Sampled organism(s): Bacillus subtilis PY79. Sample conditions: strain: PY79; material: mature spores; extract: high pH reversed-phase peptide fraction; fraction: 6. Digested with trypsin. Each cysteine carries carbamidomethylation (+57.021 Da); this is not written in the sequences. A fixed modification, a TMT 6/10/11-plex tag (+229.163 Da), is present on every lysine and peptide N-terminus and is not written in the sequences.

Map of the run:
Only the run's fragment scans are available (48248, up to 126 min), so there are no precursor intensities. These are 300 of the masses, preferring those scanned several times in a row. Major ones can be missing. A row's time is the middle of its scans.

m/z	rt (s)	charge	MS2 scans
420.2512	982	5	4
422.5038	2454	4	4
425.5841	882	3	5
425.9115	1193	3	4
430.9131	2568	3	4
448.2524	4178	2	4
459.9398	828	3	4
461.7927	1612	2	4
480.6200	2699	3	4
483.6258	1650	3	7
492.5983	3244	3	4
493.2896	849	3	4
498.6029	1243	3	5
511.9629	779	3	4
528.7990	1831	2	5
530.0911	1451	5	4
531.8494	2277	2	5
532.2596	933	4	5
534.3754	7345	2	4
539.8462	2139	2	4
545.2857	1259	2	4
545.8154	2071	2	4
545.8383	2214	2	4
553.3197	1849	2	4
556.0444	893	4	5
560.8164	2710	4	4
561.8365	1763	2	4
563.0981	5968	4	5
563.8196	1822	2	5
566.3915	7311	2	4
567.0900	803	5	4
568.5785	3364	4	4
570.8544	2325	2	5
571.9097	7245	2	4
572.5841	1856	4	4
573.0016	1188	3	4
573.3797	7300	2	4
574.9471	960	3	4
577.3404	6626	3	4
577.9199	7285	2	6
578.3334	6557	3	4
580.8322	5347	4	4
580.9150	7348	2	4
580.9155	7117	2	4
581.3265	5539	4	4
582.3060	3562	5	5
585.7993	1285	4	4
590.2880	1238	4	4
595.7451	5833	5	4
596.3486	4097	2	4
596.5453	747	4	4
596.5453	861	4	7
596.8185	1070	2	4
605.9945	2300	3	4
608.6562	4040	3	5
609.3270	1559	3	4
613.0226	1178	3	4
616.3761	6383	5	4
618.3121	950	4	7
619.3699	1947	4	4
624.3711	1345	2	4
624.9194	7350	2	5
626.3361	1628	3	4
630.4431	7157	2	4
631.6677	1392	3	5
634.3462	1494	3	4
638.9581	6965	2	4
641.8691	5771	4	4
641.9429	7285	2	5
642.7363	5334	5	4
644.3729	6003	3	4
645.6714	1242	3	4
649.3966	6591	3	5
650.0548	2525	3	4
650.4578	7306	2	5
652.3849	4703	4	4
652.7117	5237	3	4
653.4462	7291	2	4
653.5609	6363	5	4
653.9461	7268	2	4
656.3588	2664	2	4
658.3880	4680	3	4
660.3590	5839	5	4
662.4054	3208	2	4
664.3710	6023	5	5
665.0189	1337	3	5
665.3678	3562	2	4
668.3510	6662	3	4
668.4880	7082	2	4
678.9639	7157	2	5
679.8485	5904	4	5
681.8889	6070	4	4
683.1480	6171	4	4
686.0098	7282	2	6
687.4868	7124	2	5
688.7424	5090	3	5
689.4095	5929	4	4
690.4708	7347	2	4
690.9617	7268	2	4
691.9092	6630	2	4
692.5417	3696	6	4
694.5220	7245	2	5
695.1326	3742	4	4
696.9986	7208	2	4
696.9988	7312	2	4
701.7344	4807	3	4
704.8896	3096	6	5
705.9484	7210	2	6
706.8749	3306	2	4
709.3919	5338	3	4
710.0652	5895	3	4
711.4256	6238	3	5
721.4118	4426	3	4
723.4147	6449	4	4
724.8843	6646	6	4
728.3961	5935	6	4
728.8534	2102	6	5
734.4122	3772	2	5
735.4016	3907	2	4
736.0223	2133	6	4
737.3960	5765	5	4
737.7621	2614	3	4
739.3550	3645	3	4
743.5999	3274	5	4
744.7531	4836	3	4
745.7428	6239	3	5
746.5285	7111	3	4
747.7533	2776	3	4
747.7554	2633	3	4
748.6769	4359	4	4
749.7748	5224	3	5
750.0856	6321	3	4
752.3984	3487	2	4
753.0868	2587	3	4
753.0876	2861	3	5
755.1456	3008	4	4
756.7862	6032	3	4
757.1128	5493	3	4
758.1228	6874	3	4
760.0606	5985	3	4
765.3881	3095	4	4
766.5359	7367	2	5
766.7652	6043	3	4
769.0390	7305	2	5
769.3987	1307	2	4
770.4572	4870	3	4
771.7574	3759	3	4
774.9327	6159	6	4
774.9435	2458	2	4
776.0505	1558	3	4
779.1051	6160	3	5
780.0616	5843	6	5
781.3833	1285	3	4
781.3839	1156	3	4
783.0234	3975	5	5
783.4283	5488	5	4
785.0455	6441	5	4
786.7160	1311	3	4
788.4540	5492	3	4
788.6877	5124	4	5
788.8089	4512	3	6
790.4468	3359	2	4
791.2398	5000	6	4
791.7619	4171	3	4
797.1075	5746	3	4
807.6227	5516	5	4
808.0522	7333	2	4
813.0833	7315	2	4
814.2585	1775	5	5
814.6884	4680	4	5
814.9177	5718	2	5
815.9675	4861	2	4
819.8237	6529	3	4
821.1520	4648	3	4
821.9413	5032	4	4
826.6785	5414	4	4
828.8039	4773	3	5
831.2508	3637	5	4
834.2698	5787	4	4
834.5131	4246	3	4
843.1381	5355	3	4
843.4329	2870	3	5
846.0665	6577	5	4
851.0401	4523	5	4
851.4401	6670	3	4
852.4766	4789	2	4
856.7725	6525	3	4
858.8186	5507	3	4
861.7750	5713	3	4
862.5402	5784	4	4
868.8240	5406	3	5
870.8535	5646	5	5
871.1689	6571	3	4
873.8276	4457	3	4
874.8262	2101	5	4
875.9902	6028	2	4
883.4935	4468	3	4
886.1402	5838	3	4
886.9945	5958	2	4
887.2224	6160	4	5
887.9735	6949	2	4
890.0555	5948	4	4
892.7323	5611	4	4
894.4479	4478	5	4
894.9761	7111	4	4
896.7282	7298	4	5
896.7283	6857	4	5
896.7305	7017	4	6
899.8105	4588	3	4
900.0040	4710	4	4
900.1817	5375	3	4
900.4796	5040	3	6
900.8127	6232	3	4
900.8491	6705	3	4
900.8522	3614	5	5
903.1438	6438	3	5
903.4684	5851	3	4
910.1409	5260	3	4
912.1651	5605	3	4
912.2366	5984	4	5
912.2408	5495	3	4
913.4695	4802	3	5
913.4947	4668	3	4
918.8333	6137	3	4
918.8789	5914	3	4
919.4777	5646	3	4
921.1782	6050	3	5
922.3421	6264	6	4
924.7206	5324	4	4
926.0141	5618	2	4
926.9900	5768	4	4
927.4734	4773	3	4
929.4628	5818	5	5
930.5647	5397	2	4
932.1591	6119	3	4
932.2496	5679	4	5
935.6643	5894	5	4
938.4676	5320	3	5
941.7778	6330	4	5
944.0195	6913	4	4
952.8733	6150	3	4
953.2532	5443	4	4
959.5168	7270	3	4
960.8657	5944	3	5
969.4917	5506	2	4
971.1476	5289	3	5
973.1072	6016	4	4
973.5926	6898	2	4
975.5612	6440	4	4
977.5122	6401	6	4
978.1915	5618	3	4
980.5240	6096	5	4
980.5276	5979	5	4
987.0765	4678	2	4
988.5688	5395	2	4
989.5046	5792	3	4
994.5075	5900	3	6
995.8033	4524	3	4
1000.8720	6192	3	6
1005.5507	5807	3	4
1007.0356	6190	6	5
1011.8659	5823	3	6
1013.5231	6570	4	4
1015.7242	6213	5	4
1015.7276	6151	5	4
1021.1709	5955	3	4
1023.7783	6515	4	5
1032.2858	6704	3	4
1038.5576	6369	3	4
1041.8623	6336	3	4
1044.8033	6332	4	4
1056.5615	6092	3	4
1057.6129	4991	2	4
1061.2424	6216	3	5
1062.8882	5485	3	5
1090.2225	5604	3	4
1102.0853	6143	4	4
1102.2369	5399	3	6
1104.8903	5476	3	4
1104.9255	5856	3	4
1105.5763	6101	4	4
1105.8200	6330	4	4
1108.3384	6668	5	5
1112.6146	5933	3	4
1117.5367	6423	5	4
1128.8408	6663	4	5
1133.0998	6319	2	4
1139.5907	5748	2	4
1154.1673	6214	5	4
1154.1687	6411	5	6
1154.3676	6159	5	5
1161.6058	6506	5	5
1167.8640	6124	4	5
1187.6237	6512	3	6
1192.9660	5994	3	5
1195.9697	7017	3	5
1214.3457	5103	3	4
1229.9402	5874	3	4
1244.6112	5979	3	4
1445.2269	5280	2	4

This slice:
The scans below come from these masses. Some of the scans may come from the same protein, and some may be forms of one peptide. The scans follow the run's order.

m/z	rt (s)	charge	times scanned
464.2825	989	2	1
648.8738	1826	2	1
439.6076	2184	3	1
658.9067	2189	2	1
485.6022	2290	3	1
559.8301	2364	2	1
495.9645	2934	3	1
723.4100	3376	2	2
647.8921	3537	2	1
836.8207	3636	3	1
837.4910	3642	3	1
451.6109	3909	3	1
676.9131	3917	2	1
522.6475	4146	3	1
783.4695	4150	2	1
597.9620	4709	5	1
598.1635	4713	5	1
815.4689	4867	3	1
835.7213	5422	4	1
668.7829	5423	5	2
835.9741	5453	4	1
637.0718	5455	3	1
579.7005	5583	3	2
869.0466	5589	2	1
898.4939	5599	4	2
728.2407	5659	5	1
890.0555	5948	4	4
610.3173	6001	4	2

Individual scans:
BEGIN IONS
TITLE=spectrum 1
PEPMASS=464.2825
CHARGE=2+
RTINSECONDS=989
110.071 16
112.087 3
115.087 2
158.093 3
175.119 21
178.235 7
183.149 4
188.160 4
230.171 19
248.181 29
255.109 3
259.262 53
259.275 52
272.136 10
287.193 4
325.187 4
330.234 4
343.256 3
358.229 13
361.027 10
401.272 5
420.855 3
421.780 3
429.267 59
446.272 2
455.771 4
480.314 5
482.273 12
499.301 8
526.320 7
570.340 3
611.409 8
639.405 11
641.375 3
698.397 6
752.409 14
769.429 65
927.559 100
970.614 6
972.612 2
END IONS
Possible peptides:
#1 GAAPINR	99%
From: UDP-N-acetylglucosamine--N-acetylmuramyl-(pentapeptide) pyrophosphoryl-undecaprenol N-acetylglucosamine transferase (murG, P37585)
Labelled peaks: {"175.119": "y1", "499.301": "y4", "570.340": "y5", "641.375": "y6", "287.193": "b1", "358.229": "b2", "429.267": "b3", "526.320": "b4", "639.405": "b5", "158.093": "y1-17", "272.136": "y2-17", "482.273": "y4-17", "330.234": "a2", "401.272": "a3", "611.409": "a5", "455.771": "precursor-17^2", "927.559": "precursor", "325.187": "internal-PIN", "112.087": "imm(R-17)", "230.171": "cleaved tag"}

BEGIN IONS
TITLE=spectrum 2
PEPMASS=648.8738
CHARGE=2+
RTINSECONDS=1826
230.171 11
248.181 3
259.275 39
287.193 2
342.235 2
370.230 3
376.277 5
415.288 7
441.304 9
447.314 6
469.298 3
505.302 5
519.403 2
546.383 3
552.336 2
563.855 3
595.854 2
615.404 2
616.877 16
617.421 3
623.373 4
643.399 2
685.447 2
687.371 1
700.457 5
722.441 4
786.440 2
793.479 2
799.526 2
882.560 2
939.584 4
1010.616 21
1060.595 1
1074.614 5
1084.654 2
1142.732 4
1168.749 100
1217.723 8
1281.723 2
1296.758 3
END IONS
Possible peptides:
#1 GM[+15.9949]VM[+15.9949]AVAK	90%
From: Threonine synthase (thrC, P04990)
Labelled peaks: {"376.277": "y1", "447.314": "y2", "546.383": "y3", "617.421": "y4", "287.193": "b1", "700.457": "y5-64", "799.526": "y6-64", "370.230": "b2-64", "469.298": "b3-64", "687.371": "b5-64", "786.440": "b6-64", "505.302": "a3", "616.877": "precursor-64^2", "230.171": "cleaved tag"}

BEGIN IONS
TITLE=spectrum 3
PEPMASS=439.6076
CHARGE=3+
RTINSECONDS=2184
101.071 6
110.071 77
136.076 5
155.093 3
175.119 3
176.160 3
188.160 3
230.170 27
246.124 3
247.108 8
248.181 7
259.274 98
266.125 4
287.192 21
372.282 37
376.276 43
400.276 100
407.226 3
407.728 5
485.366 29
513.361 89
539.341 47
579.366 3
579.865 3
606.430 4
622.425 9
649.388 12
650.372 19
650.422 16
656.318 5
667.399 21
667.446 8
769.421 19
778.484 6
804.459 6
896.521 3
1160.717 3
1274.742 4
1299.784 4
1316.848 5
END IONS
Possible peptides:
#1 GLIHQYK	99%
From: Threonine synthase (thrC, P04990)
Labelled peaks: {"376.276": "y1", "539.341": "y2", "667.399": "y3", "804.459": "y4", "287.192": "b1", "400.276": "b2", "513.361": "b3", "650.422": "b4", "778.484": "b5", "649.388": "y3-18", "650.372": "y3-17", "372.282": "a2", "485.366": "a3", "622.425": "a4", "266.125": "internal-HQ", "101.071": "imm(Q)", "110.071": "imm(H)", "136.076": "imm(Y)", "230.170": "cleaved tag"}

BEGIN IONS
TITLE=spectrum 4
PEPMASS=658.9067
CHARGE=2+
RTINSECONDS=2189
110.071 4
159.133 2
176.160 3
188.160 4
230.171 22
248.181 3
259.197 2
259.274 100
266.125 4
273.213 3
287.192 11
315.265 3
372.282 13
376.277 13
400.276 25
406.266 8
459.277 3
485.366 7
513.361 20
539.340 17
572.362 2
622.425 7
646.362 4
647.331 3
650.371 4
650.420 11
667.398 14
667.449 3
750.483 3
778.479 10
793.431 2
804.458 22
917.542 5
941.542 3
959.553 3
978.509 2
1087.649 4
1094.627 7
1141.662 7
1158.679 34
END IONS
The same neutral mass as scan 3, in a different charge state and at about the same time. Shared peaks include that scan's b2, b3, b4, b5, y1, y2, y3 and y4.
Possible peptides:
#1 GLIHQYK	99%
From: Threonine synthase (thrC, P04990)
Labelled peaks: {"376.277": "y1", "539.340": "y2", "667.398": "y3", "804.458": "y4", "917.542": "y5", "459.277": "y5^2", "287.192": "b1", "400.276": "b2", "513.361": "b3", "650.420": "b4", "778.479": "b5", "941.542": "b6", "650.371": "y3-17", "259.197": "a1", "372.282": "a2", "485.366": "a3", "622.425": "a4", "750.483": "a5", "266.125": "internal-HQ", "110.071": "imm(H)", "230.171": "cleaved tag"}

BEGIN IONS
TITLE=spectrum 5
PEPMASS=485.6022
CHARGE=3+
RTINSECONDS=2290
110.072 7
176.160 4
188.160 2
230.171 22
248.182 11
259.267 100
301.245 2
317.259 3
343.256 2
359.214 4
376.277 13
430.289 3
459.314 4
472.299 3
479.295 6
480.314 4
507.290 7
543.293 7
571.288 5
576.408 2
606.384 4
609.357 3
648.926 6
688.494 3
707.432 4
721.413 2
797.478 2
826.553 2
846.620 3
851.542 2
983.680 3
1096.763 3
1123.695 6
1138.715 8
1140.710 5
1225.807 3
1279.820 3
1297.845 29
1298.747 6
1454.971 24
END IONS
Possible peptides:
#1 M[+15.9949]GHITFM[+15.9949]K	90%
From: N5-carboxyaminoimidazole ribonucleotide synthase (purK, P12045)
Labelled peaks: {"376.277": "y1", "571.288": "b3", "459.314": "y2-64", "606.384": "y3-64", "707.432": "y4-64", "507.290": "b3-64", "543.293": "a3", "110.072": "imm(H)", "230.171": "cleaved tag"}

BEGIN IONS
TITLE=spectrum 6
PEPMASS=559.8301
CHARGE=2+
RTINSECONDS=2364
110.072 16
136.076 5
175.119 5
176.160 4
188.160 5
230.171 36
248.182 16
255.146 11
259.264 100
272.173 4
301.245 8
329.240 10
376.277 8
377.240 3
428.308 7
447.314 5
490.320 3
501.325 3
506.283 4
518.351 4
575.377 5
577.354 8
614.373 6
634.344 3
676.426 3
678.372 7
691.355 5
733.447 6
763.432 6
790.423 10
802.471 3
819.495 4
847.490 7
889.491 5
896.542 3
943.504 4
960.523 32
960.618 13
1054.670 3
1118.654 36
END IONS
Possible peptides:
#1 VVFTGNPR	99%
From: UDP-N-acetylglucosamine--N-acetylmuramyl-(pentapeptide) pyrophosphoryl-undecaprenol N-acetylglucosamine transferase (murG, P37585)
Labelled peaks: {"175.119": "y1", "272.173": "y2", "691.355": "y6", "790.423": "y7", "329.240": "b1", "428.308": "b2", "575.377": "b3", "676.426": "b4", "733.447": "b5", "847.490": "b6", "255.146": "y2-17", "301.245": "a1", "819.495": "a6", "1118.654": "precursor", "230.171": "cleaved tag"}
Probably co-isolated: M[+15.9949]TVTHVWSGGK [z=3] - y1 376.277, y3 490.320, y4 577.354, b4 678.372, y5 763.432

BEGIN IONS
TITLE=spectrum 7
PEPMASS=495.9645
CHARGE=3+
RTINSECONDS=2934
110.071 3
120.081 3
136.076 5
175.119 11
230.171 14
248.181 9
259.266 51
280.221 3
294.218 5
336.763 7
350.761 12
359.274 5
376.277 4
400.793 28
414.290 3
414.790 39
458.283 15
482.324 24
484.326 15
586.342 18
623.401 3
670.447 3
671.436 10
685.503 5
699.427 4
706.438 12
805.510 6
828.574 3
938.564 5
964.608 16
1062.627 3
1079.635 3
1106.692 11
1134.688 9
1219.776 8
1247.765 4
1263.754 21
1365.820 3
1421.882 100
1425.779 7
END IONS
Possible peptides:
#1 LN[+0.9840]QIM[+15.9949]RPVIR	75%
From: UPF0053 protein YugS (yugS, O05241), if the peptide is right
Labelled peaks: {"175.119": "y1", "484.326": "y4", "458.283": "b2", "586.342": "b3", "699.427": "b4", "623.401": "y5-17", "964.608": "y8-64", "1079.635": "y9-64", "938.564": "b6-64", "1134.688": "b8-64", "1247.765": "b9-64", "230.171": "cleaved tag"}

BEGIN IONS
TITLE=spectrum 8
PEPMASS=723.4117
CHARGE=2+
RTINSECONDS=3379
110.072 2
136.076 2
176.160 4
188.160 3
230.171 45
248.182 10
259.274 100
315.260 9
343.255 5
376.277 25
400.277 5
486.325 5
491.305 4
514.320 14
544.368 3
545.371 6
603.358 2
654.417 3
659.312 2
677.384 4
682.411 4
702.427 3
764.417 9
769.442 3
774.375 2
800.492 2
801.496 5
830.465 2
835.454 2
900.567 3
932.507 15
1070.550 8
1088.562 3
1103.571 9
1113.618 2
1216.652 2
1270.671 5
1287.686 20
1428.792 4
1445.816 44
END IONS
Possible peptides:
#1 IGNPASWDK	99%
From: Threonine synthase (thrC, P04990)
Labelled peaks: {"376.277": "y1", "491.305": "y2", "677.384": "y3", "764.417": "y4", "835.454": "y5", "932.507": "y6", "1103.571": "y8", "343.255": "b1", "400.277": "b2", "514.320": "b3", "682.411": "b5", "769.442": "b6", "1070.550": "b8", "315.260": "a1", "486.325": "a3", "654.417": "a5", "1445.816": "precursor", "230.171": "cleaved tag"}

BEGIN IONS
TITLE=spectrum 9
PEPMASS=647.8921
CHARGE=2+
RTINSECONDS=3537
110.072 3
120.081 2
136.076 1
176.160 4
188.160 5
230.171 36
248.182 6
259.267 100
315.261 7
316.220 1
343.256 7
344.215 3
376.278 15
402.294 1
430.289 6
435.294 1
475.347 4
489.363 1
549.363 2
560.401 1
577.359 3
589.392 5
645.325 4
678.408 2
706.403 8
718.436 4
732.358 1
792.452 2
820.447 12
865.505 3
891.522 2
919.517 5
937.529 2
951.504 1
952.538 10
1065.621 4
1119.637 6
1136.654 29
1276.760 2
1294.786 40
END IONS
Possible peptides:
#1 LSFENVK	99%
From: UDP-N-acetylglucosamine--N-acetylmuramyl-(pentapeptide) pyrophosphoryl-undecaprenol N-acetylglucosamine transferase (murG, P37585)
Labelled peaks: {"376.278": "y1", "475.347": "y2", "589.392": "y3", "718.436": "y4", "865.505": "y5", "952.538": "y6", "343.256": "b1", "430.289": "b2", "577.359": "b3", "706.403": "b4", "820.447": "b5", "919.517": "b6", "315.261": "a1", "402.294": "a2", "549.363": "a3", "678.408": "a4", "792.452": "a5", "891.522": "a6", "1294.786": "precursor", "120.081": "imm(F)", "230.171": "cleaved tag"}

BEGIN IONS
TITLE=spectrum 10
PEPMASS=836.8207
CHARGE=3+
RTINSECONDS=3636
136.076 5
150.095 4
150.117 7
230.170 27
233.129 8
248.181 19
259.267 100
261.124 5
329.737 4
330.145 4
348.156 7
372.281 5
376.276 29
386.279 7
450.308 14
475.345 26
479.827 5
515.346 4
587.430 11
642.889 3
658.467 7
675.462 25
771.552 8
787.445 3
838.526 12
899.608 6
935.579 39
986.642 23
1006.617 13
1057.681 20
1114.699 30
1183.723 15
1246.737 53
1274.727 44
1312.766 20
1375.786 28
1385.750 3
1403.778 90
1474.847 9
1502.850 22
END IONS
Possible peptides:
#1 KAIQSAGCEVAPYSIVK	99%
From: N5-carboxyaminoimidazole ribonucleotide synthase (purK, P12045)
Labelled peaks: {"376.276": "y1", "475.345": "y2", "675.462": "y4", "838.526": "y5", "935.579": "y6", "1006.617": "y7", "587.430": "b1", "658.467": "b2", "329.737": "b2^2", "771.552": "b3", "386.279": "b3^2", "899.608": "b4", "450.308": "b4^2", "986.642": "b5", "1057.681": "b6", "1114.699": "b7", "1274.727": "b8", "1403.778": "b9", "1502.850": "b10", "787.445": "b11^2", "1246.737": "a8", "1375.786": "a9", "1474.847": "a10", "233.129": "internal-PY-28", "261.124": "internal-PY", "330.145": "internal-PYS-18", "348.156": "internal-PYS", "136.076": "imm(Y)", "230.170": "cleaved tag"}

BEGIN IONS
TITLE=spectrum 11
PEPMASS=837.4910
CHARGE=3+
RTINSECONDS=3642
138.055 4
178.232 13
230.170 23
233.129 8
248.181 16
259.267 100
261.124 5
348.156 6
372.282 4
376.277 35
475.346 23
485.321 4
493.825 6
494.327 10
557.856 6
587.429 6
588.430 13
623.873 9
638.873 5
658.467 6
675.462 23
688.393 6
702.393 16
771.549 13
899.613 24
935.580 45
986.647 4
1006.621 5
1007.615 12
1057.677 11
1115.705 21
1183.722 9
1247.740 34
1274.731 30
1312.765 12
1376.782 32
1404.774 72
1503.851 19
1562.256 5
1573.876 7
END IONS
Possible peptides:
#1 KAIQSAGCEVAPYSIVK via the M+2 peak	99%
From: N5-carboxyaminoimidazole ribonucleotide synthase (purK, P12045)
Labelled peaks: {"376.277": "y1", "475.346": "y2", "588.430": "y3", "675.462": "y4", "935.580": "y6", "1006.621": "y7", "587.429": "b1", "658.467": "b2", "771.549": "b3", "899.613": "b4", "986.647": "b5", "493.825": "b5^2", "1057.677": "b6", "557.856": "b7^2", "1274.731": "b8", "702.393": "b9^2", "1573.876": "b11", "348.156": "internal-PYS", "230.170": "cleaved tag", "494.327": "b5^2 13C"}

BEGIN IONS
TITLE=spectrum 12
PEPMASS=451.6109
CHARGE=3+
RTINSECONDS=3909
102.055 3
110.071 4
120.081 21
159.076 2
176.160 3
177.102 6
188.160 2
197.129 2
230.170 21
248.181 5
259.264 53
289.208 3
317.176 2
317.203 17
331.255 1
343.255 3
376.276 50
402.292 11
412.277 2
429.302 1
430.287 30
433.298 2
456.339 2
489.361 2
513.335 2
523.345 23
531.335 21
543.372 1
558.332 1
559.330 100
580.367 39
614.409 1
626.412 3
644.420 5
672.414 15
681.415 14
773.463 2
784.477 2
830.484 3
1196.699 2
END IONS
Possible peptides:
#1 SIEITGFK	99%
From: UDP-N-acetylglucosamine--N-acetylmuramyl-(pentapeptide) pyrophosphoryl-undecaprenol N-acetylglucosamine transferase (murG, P37585)
Labelled peaks: {"376.276": "y1", "523.345": "y2", "580.367": "y3", "681.415": "y4", "317.203": "b1", "430.287": "b2", "559.330": "b3", "672.414": "b4", "773.463": "b5", "830.484": "b6", "412.277": "b2-18", "289.208": "a1", "402.292": "a2", "531.335": "a3", "644.420": "a4", "159.076": "internal-TG", "102.055": "imm(E)", "120.081": "imm(F)", "230.170": "cleaved tag"}

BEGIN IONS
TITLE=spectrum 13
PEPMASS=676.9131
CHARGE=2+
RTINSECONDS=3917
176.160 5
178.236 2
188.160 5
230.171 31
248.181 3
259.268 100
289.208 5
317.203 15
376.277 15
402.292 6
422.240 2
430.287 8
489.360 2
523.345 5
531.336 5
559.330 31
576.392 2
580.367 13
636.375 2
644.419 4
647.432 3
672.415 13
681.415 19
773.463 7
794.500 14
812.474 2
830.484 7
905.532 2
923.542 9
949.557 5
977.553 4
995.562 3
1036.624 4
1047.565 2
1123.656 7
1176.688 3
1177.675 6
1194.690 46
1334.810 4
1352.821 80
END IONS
The same neutral mass as scan 12, at another charge and at about the same time. The peaks in common include scan 12's b3, b4, b5, b6, y1, y2, y3 and y4.
Possible peptides:
#1 SIEITGFK	99%
From: UDP-N-acetylglucosamine--N-acetylmuramyl-(pentapeptide) pyrophosphoryl-undecaprenol N-acetylglucosamine transferase (murG, P37585)
Labelled peaks: {"376.277": "y1", "523.345": "y2", "580.367": "y3", "681.415": "y4", "794.500": "y5", "923.542": "y6", "1036.624": "y7", "317.203": "b1", "430.287": "b2", "559.330": "b3", "672.415": "b4", "773.463": "b5", "830.484": "b6", "977.553": "b7", "905.532": "y6-18", "812.474": "b6-18", "289.208": "a1", "402.292": "a2", "531.336": "a3", "644.419": "a4", "949.557": "a7", "1352.821": "precursor", "230.171": "cleaved tag"}

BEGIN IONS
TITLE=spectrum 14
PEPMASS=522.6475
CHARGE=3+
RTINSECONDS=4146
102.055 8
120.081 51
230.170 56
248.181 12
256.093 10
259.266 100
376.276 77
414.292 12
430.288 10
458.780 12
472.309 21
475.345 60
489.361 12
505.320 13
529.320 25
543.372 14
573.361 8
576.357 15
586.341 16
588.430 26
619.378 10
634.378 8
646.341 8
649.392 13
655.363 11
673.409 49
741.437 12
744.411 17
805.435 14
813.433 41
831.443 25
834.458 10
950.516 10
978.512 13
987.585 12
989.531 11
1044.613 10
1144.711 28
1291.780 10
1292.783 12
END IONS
Possible peptides:
#1 ALN[+0.9840]GSASFLVK	99%
From: UPF0053 protein YugS (yugS, O05241)
Labelled peaks: {"376.276": "y1", "475.345": "y2", "588.430": "y3", "414.292": "b2", "529.320": "b3", "586.341": "b4", "744.411": "b6", "831.443": "b7", "978.512": "b8", "655.363": "b5-18", "813.433": "b7-18", "950.516": "a8", "120.081": "imm(F)", "230.170": "cleaved tag"}

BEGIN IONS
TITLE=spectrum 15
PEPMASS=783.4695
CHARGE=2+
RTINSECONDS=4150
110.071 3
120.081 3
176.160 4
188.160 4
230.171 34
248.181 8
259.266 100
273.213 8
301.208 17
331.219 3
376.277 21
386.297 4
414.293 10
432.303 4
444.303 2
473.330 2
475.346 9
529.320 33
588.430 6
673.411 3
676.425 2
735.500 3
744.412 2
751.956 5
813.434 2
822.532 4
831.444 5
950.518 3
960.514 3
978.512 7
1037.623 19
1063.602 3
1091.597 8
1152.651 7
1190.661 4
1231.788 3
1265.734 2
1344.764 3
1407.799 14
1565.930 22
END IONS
The same neutral mass as scan 14, in a different charge state and at about the same time. Recurring here: scan 14's b2, b3, b6, b7, b8, y1, y2 and y3.
Possible peptides:
#1 ALN[+0.9840]GSASFLVK	99%
From: UPF0053 protein YugS (yugS, O05241)
Labelled peaks: {"376.277": "y1", "475.346": "y2", "588.430": "y3", "735.500": "y4", "822.532": "y5", "1037.623": "y8", "1152.651": "y9", "1265.734": "y10", "301.208": "b1", "414.293": "b2", "529.320": "b3", "744.412": "b6", "831.444": "b7", "978.512": "b8", "1091.597": "b9", "1190.661": "b10", "813.434": "b7-18", "273.213": "a1", "386.297": "a2", "950.518": "a8", "1063.602": "a9", "1565.930": "precursor", "120.081": "imm(F)", "230.171": "cleaved tag"}

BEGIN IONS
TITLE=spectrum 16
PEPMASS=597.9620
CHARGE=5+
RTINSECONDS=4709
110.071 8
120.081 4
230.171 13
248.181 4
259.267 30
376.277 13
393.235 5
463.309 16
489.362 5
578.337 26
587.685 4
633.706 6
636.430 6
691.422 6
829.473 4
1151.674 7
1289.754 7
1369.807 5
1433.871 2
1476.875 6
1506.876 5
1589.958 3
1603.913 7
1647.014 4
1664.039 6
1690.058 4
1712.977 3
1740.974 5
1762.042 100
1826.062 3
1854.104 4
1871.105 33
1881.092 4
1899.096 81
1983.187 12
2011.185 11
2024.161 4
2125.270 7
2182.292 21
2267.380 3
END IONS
Possible peptides:
#1 YPVIKDDKDHILGIIN[+0.9840]SK	99%
From: UPF0053 protein YugS (yugS, O05241)
Labelled peaks: {"376.277": "y1", "463.309": "y2", "578.337": "y3", "691.422": "y4", "393.235": "b1", "1289.754": "b7", "1647.014": "b8", "1762.042": "b9", "1899.096": "b10", "633.706": "b10^3", "2125.270": "b12", "2182.292": "b13", "1881.092": "b10-18", "1871.105": "a10", "110.071": "imm(H)", "230.171": "cleaved tag"}

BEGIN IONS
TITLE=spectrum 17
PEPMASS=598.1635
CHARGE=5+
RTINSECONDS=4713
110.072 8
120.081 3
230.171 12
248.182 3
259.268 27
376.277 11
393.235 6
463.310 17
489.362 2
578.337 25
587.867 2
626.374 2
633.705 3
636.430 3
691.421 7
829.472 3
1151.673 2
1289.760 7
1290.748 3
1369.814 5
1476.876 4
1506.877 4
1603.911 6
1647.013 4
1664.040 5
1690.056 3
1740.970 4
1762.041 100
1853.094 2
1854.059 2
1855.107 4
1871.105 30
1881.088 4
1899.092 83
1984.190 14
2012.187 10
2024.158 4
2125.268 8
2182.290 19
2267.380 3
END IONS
Possible peptides:
#1 YPVIKDDKDHILGIIN[+0.9840]SK via the M+1 peak	90%
From: UPF0053 protein YugS (yugS, O05241)
Labelled peaks: {"376.277": "y1", "463.310": "y2", "578.337": "y3", "691.421": "y4", "393.235": "b1", "587.867": "b6^2", "1289.760": "b7", "1647.013": "b8", "1762.041": "b9", "1899.092": "b10", "633.705": "b10^3", "2012.187": "b11", "2125.268": "b12", "2182.290": "b13", "1881.088": "b10-18", "1871.105": "a10", "1984.190": "a11", "110.072": "imm(H)", "230.171": "cleaved tag"}

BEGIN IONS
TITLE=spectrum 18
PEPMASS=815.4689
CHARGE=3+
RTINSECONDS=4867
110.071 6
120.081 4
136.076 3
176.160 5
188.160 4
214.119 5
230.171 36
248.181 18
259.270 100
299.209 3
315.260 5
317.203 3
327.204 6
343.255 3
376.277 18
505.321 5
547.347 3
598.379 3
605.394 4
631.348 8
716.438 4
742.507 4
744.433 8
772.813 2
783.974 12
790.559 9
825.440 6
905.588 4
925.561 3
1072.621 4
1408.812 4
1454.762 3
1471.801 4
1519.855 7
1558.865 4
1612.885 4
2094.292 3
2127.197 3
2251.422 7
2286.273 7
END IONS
Possible peptides:
#1 SPIALVN[+0.9840]SVNPYRIEGQK	55%
From: Threonine synthase (thrC, P04990), if the peptide is right
Labelled peaks: {"376.277": "y1", "1519.855": "y11", "317.203": "b1", "598.379": "b4", "925.561": "b7", "136.076": "imm(Y)", "230.171": "cleaved tag"}

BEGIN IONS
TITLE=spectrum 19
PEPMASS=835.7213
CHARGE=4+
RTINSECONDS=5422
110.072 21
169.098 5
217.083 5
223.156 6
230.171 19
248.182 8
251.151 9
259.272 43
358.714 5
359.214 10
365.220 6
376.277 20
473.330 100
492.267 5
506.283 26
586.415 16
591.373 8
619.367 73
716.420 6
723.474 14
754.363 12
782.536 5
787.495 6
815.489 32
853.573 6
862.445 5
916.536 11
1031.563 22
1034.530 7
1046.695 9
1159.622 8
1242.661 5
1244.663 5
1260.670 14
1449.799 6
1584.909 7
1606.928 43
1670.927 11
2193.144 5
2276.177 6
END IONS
Possible peptides:
#1 EFLPVTDQTPALTLHEGNTPLIHLPK	99%
From: Threonine synthase (thrC, P04990)
Labelled peaks: {"376.277": "y1", "473.330": "y2", "586.415": "y3", "723.474": "y4", "1046.695": "y7", "1584.909": "y12", "359.214": "b1", "506.283": "b2", "619.367": "b3", "716.420": "b4", "815.489": "b5", "916.536": "b6", "1031.563": "b7", "1159.622": "b8", "1260.670": "b9", "2193.144": "b18", "1242.661": "b9-18", "2276.177": "b19-18", "591.373": "a3", "787.495": "a5", "169.098": "internal-PA", "217.083": "internal-TD", "223.156": "internal-LH-28", "251.151": "internal-LH", "110.072": "imm(H)", "230.171": "cleaved tag"}

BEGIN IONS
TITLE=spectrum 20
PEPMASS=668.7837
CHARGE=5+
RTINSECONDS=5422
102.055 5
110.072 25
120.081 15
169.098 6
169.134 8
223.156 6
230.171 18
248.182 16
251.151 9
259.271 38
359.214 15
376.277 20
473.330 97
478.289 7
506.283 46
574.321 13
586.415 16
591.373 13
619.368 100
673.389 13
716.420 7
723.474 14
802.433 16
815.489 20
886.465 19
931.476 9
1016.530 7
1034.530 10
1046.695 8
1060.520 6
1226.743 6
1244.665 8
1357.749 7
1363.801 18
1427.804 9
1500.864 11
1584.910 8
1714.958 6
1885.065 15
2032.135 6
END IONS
Same neutral mass as scan 19, at another charge and at about the same time. Shared peaks include scan 19's b4, b5, y1, y2, y3, y4, y7 and y12.
Possible peptides:
#1 EFLPVTDQTPALTLHEGNTPLIHLPK	90%
From: Threonine synthase (thrC, P04990)
Labelled peaks: {"376.277": "y1", "473.330": "y2", "586.415": "y3", "723.474": "y4", "1046.695": "y7", "1584.910": "y12", "359.214": "b1", "506.283": "b2", "619.368": "b3", "716.420": "b4", "815.489": "b5", "478.289": "a2", "591.373": "a3", "169.098": "internal-PA", "223.156": "internal-LH-28", "251.151": "internal-LH", "102.055": "imm(E)", "110.072": "imm(H)", "120.081": "imm(F)", "230.171": "cleaved tag"}

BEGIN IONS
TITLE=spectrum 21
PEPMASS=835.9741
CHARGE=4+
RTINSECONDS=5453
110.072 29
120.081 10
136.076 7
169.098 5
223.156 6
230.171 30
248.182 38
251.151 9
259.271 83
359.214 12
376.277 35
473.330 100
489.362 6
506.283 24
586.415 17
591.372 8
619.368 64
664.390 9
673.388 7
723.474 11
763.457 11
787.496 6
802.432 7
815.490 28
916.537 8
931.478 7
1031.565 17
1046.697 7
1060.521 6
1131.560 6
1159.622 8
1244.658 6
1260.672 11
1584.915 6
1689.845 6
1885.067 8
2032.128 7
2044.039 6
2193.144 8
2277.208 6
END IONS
Possible peptides:
#1 EFLPVTDQTPALTLHEGNTPLIHLPK via the M+1 peak	98%
From: Threonine synthase (thrC, P04990)
Labelled peaks: {"376.277": "y1", "473.330": "y2", "586.415": "y3", "723.474": "y4", "1046.697": "y7", "1584.915": "y12", "359.214": "b1", "506.283": "b2", "619.368": "b3", "815.490": "b5", "916.537": "b6", "1031.565": "b7", "1159.622": "b8", "1260.672": "b9", "2193.144": "b18", "591.372": "a3", "787.496": "a5", "169.098": "internal-PA", "223.156": "internal-LH-28", "251.151": "internal-LH", "110.072": "imm(H)", "120.081": "imm(F)", "230.171": "cleaved tag"}

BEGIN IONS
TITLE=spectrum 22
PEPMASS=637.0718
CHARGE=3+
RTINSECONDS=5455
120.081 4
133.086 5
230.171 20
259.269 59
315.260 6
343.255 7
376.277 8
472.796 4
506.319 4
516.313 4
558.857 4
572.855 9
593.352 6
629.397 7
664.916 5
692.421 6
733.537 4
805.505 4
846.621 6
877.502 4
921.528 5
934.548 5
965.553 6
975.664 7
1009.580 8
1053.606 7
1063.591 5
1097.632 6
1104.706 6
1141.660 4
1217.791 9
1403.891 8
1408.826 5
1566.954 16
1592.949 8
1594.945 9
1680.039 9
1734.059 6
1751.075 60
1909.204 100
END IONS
Possible peptides:
#1 LYSVLEELKK	99%
From: UDP-N-acetylglucosamine--N-acetylmuramyl-(pentapeptide) pyrophosphoryl-undecaprenol N-acetylglucosamine transferase (murG, P37585)
Labelled peaks: {"376.277": "y1", "733.537": "y2", "846.621": "y3", "975.664": "y4", "1104.706": "y5", "1217.791": "y6", "1403.891": "y8", "1566.954": "y9", "343.255": "b1", "506.319": "b2", "593.352": "b3", "692.421": "b4", "805.505": "b5", "934.548": "b6", "1063.591": "b7", "315.260": "a1", "1909.204": "precursor", "230.171": "cleaved tag"}

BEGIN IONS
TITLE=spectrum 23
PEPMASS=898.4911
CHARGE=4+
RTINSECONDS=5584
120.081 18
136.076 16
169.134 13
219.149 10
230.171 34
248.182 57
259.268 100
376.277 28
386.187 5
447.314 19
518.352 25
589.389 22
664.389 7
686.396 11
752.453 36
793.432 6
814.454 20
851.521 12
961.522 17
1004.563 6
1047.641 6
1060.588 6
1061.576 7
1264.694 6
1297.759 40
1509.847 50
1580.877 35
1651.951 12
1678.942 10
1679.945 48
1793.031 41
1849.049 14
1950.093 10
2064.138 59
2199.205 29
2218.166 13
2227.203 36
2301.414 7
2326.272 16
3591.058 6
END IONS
Possible peptides:
#1 SYLAEFKPDAVIGTGGYVCGPVVYAAAK	99%
From: UDP-N-acetylglucosamine--N-acetylmuramyl-(pentapeptide) pyrophosphoryl-undecaprenol N-acetylglucosamine transferase (murG, P37585)
Labelled peaks: {"376.277": "y1", "447.314": "y2", "518.352": "y3", "589.389": "y4", "752.453": "y5", "851.521": "y6", "1047.641": "y8", "1264.694": "y10", "664.389": "b4", "793.432": "b5", "1297.759": "b7", "1509.847": "b9", "1580.877": "b10", "1679.945": "b11", "1793.031": "b12", "1004.563": "b15^2", "2064.138": "y19-18", "1651.951": "a11", "120.081": "imm(F)", "136.076": "imm(Y)", "230.171": "cleaved tag"}

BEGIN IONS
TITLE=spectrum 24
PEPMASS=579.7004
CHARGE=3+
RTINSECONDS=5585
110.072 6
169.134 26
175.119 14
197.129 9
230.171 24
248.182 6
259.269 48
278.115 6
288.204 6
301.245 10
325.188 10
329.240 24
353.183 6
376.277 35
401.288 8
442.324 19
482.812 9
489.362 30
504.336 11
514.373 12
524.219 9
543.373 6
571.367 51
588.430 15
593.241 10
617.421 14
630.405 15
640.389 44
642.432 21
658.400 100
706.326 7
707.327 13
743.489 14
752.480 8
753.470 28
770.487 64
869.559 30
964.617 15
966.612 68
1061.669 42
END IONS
Possible peptides:
#1 VIESIPVQQLLIR	99%
From: UPF0053 protein YugS (yugS, O05241)
Labelled peaks: {"175.119": "y1", "288.204": "y2", "401.288": "y3", "514.373": "y4", "642.432": "y5", "770.487": "y6", "869.559": "y7", "966.612": "y8", "329.240": "b1", "442.324": "b2", "571.367": "b3", "658.400": "b4", "640.389": "b4-18", "753.470": "b5-18", "301.245": "a1", "543.373": "a3", "630.405": "a4", "169.134": "internal-PV-28", "197.129": "internal-PV", "325.188": "internal-PVQ", "230.171": "cleaved tag"}

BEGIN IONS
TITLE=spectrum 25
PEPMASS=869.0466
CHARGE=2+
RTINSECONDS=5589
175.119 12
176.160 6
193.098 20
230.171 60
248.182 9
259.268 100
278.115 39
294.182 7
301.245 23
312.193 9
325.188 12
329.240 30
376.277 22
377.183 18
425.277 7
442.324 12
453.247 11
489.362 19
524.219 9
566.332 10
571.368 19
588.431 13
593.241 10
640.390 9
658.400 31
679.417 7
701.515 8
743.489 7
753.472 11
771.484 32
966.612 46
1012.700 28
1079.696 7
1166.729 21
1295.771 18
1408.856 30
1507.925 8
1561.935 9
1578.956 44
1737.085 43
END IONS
The same neutral mass as scan 24, at another charge and at about the same time. The peaks in common include scan 24's b1, b2, b3, b4, y1 and y8.
Possible peptides:
#1 VIESIPVQQLLIR	99%
From: UPF0053 protein YugS (yugS, O05241)
Labelled peaks: {"175.119": "y1", "966.612": "y8", "1079.696": "y9", "1166.729": "y10", "1295.771": "y11", "1408.856": "y12", "329.240": "b1", "442.324": "b2", "571.368": "b3", "658.400": "b4", "771.484": "b5", "640.390": "b4-18", "753.472": "b5-18", "301.245": "a1", "743.489": "a5", "1737.085": "precursor", "325.188": "internal-PVQ", "453.247": "internal-PVQQ", "566.332": "internal-PVQQL", "679.417": "internal-PVQQLL", "230.171": "cleaved tag"}

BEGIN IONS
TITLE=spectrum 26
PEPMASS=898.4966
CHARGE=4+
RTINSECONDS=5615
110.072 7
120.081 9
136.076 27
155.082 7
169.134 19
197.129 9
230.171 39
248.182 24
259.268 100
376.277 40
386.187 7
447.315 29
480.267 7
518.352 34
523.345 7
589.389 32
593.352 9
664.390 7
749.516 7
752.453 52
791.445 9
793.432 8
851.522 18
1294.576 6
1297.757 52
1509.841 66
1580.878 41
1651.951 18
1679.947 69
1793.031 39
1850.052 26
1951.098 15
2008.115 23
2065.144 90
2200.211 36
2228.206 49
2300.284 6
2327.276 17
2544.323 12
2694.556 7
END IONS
The same precursor as scan 23. Shared peaks include scan 23's b11, b12, y1, y2, y3, y4, y5 and y6.
Possible peptides:
#1 SYLAEFKPDAVIGTGGYVCGPVVYAAAK	99%
From: UDP-N-acetylglucosamine--N-acetylmuramyl-(pentapeptide) pyrophosphoryl-undecaprenol N-acetylglucosamine transferase (murG, P37585)
Labelled peaks: {"376.277": "y1", "447.315": "y2", "518.352": "y3", "589.389": "y4", "752.453": "y5", "851.522": "y6", "480.267": "b2", "593.352": "b3", "664.390": "b4", "793.432": "b5", "1297.757": "b7", "1509.841": "b9", "1580.878": "b10", "1679.947": "b11", "1793.031": "b12", "1850.052": "b13", "1951.098": "b14", "2008.115": "b15", "2065.144": "b16", "2228.206": "b17", "2327.276": "b18", "2544.323": "b20", "1651.951": "a11", "2200.211": "a17", "155.082": "internal-GP", "169.134": "internal-PV-28", "197.129": "internal-PV", "120.081": "imm(F)", "136.076": "imm(Y)", "230.171": "cleaved tag"}

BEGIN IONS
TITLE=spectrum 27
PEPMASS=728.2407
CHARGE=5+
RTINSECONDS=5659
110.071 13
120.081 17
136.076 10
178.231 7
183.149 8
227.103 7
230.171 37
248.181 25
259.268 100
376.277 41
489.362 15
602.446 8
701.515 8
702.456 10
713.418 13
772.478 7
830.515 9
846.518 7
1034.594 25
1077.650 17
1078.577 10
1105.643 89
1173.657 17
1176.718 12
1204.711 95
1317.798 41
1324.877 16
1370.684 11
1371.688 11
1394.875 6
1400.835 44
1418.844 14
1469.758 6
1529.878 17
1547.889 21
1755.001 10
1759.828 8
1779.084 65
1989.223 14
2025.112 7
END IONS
Possible peptides:
#1 KDGAFGAVLTEVPIPEIDKHEVLIK via the M+2 peak	99%
From: L-threonine 3-dehydrogenase (tdh, O31776)
Labelled peaks: {"376.277": "y1", "489.362": "y2", "602.446": "y3", "701.515": "y4", "1324.877": "y7", "1779.084": "y11", "1989.223": "y13", "702.456": "b2", "830.515": "b4", "1105.643": "b7", "1204.711": "b8", "1317.798": "b9", "1418.844": "b10", "1547.889": "b11", "1400.835": "b10-18", "1529.878": "b11-18", "1077.650": "a7", "1176.718": "a8", "227.103": "internal-PE", "110.071": "imm(H)", "120.081": "imm(F)", "230.171": "cleaved tag"}

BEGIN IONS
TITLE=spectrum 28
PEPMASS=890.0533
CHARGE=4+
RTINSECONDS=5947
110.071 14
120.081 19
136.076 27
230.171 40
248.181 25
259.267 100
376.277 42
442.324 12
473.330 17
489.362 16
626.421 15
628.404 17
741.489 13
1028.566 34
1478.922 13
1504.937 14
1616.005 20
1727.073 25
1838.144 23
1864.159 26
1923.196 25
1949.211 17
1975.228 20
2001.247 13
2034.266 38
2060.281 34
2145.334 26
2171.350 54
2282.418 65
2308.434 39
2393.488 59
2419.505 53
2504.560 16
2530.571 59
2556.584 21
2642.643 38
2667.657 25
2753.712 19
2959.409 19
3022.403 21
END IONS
Possible peptides:
#1 IILGLYKPTKGKVFYGEQDLK via the M+1 peak	60%
Labelled peaks: {"376.277": "y1", "489.362": "y2", "120.081": "imm(F)", "136.076": "imm(Y)", "230.171": "cleaved tag"}

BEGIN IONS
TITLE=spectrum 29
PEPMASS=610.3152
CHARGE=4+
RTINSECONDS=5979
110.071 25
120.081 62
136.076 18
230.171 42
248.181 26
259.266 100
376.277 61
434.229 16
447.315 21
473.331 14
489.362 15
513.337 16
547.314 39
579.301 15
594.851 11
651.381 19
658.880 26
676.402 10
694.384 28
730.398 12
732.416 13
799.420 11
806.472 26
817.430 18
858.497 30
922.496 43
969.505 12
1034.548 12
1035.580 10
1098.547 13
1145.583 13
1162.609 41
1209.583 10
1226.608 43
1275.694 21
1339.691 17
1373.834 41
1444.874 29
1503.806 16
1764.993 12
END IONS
Possible peptides: unknown

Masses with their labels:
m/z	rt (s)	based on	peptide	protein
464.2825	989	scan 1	GAAPINR	murG
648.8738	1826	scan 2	GM[+15.9949]VM[+15.9949]AVAK	thrC
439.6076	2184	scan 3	GLIHQYK	thrC
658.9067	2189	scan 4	GLIHQYK	thrC
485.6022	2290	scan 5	M[+15.9949]GHITFM[+15.9949]K	purK
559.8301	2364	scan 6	VVFTGNPR	murG
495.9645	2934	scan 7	LN[+0.9840]QIM[+15.9949]RPVIR (uncertain)	yugS, if the peptide is right
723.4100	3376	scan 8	IGNPASWDK	thrC
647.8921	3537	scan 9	LSFENVK	murG
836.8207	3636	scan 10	KAIQSAGCEVAPYSIVK	purK
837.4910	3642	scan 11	KAIQSAGCEVAPYSIVK via the M+2 peak	purK
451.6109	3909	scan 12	SIEITGFK	murG
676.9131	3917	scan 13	SIEITGFK	murG
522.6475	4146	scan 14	ALN[+0.9840]GSASFLVK	yugS
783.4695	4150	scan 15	ALN[+0.9840]GSASFLVK	yugS
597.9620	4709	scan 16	YPVIKDDKDHILGIIN[+0.9840]SK	yugS
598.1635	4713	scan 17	YPVIKDDKDHILGIIN[+0.9840]SK via the M+1 peak	yugS
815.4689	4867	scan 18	SPIALVN[+0.9840]SVNPYRIEGQK (uncertain)	thrC, if the peptide is right
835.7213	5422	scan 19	EFLPVTDQTPALTLHEGNTPLIHLPK	thrC
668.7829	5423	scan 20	EFLPVTDQTPALTLHEGNTPLIHLPK	thrC
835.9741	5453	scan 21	EFLPVTDQTPALTLHEGNTPLIHLPK via the M+1 peak	thrC
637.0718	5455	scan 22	LYSVLEELKK	murG
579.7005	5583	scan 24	VIESIPVQQLLIR	yugS
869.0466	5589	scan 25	VIESIPVQQLLIR	yugS
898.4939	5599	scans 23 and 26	SYLAEFKPDAVIGTGGYVCGPVVYAAAK	murG
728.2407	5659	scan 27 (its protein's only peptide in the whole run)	KDGAFGAVLTEVPIPEIDKHEVLIK via the M+2 peak	tdh (rests on one peptide)
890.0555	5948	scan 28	IILGLYKPTKGKVFYGEQDLK via the M+1 peak (uncertain)	-
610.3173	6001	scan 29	unlabelled	-

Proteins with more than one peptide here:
- Scans 1, 6, 9, 12, 13, 22, 23 and 26: 6 peptides of UDP-N-acetylglucosamine--N-acetylmuramyl-(pentapeptide) pyrophosphoryl-undecaprenol N-acetylglucosamine transferase (murG, P37585). These scans cover residues 56-63, 66-72, 86-113, 157-164, 197-203 and 354-363 of its 363 residues.
- Scans 2, 3, 4, 8, 19, 20 and 21: 4 peptides of Threonine synthase (thrC, P04990). These scans cover residues 4-36, 62-69 and 240-248 of its 352 residues. Scan 18 may belong here too.
- Scans 5, 10 and 11: 2 peptides of N5-carboxyaminoimidazole ribonucleotide synthase (purK, P12045). These scans cover residues 113-129 and 350-357 of its 380 residues.
- Scans 14, 15, 16, 17, 24 and 25: 3 peptides of UPF0053 protein YugS (yugS, O05241). These scans cover residues 155-165, 250-267 and 291-303 of its 429 residues. Scan 7 may belong here too.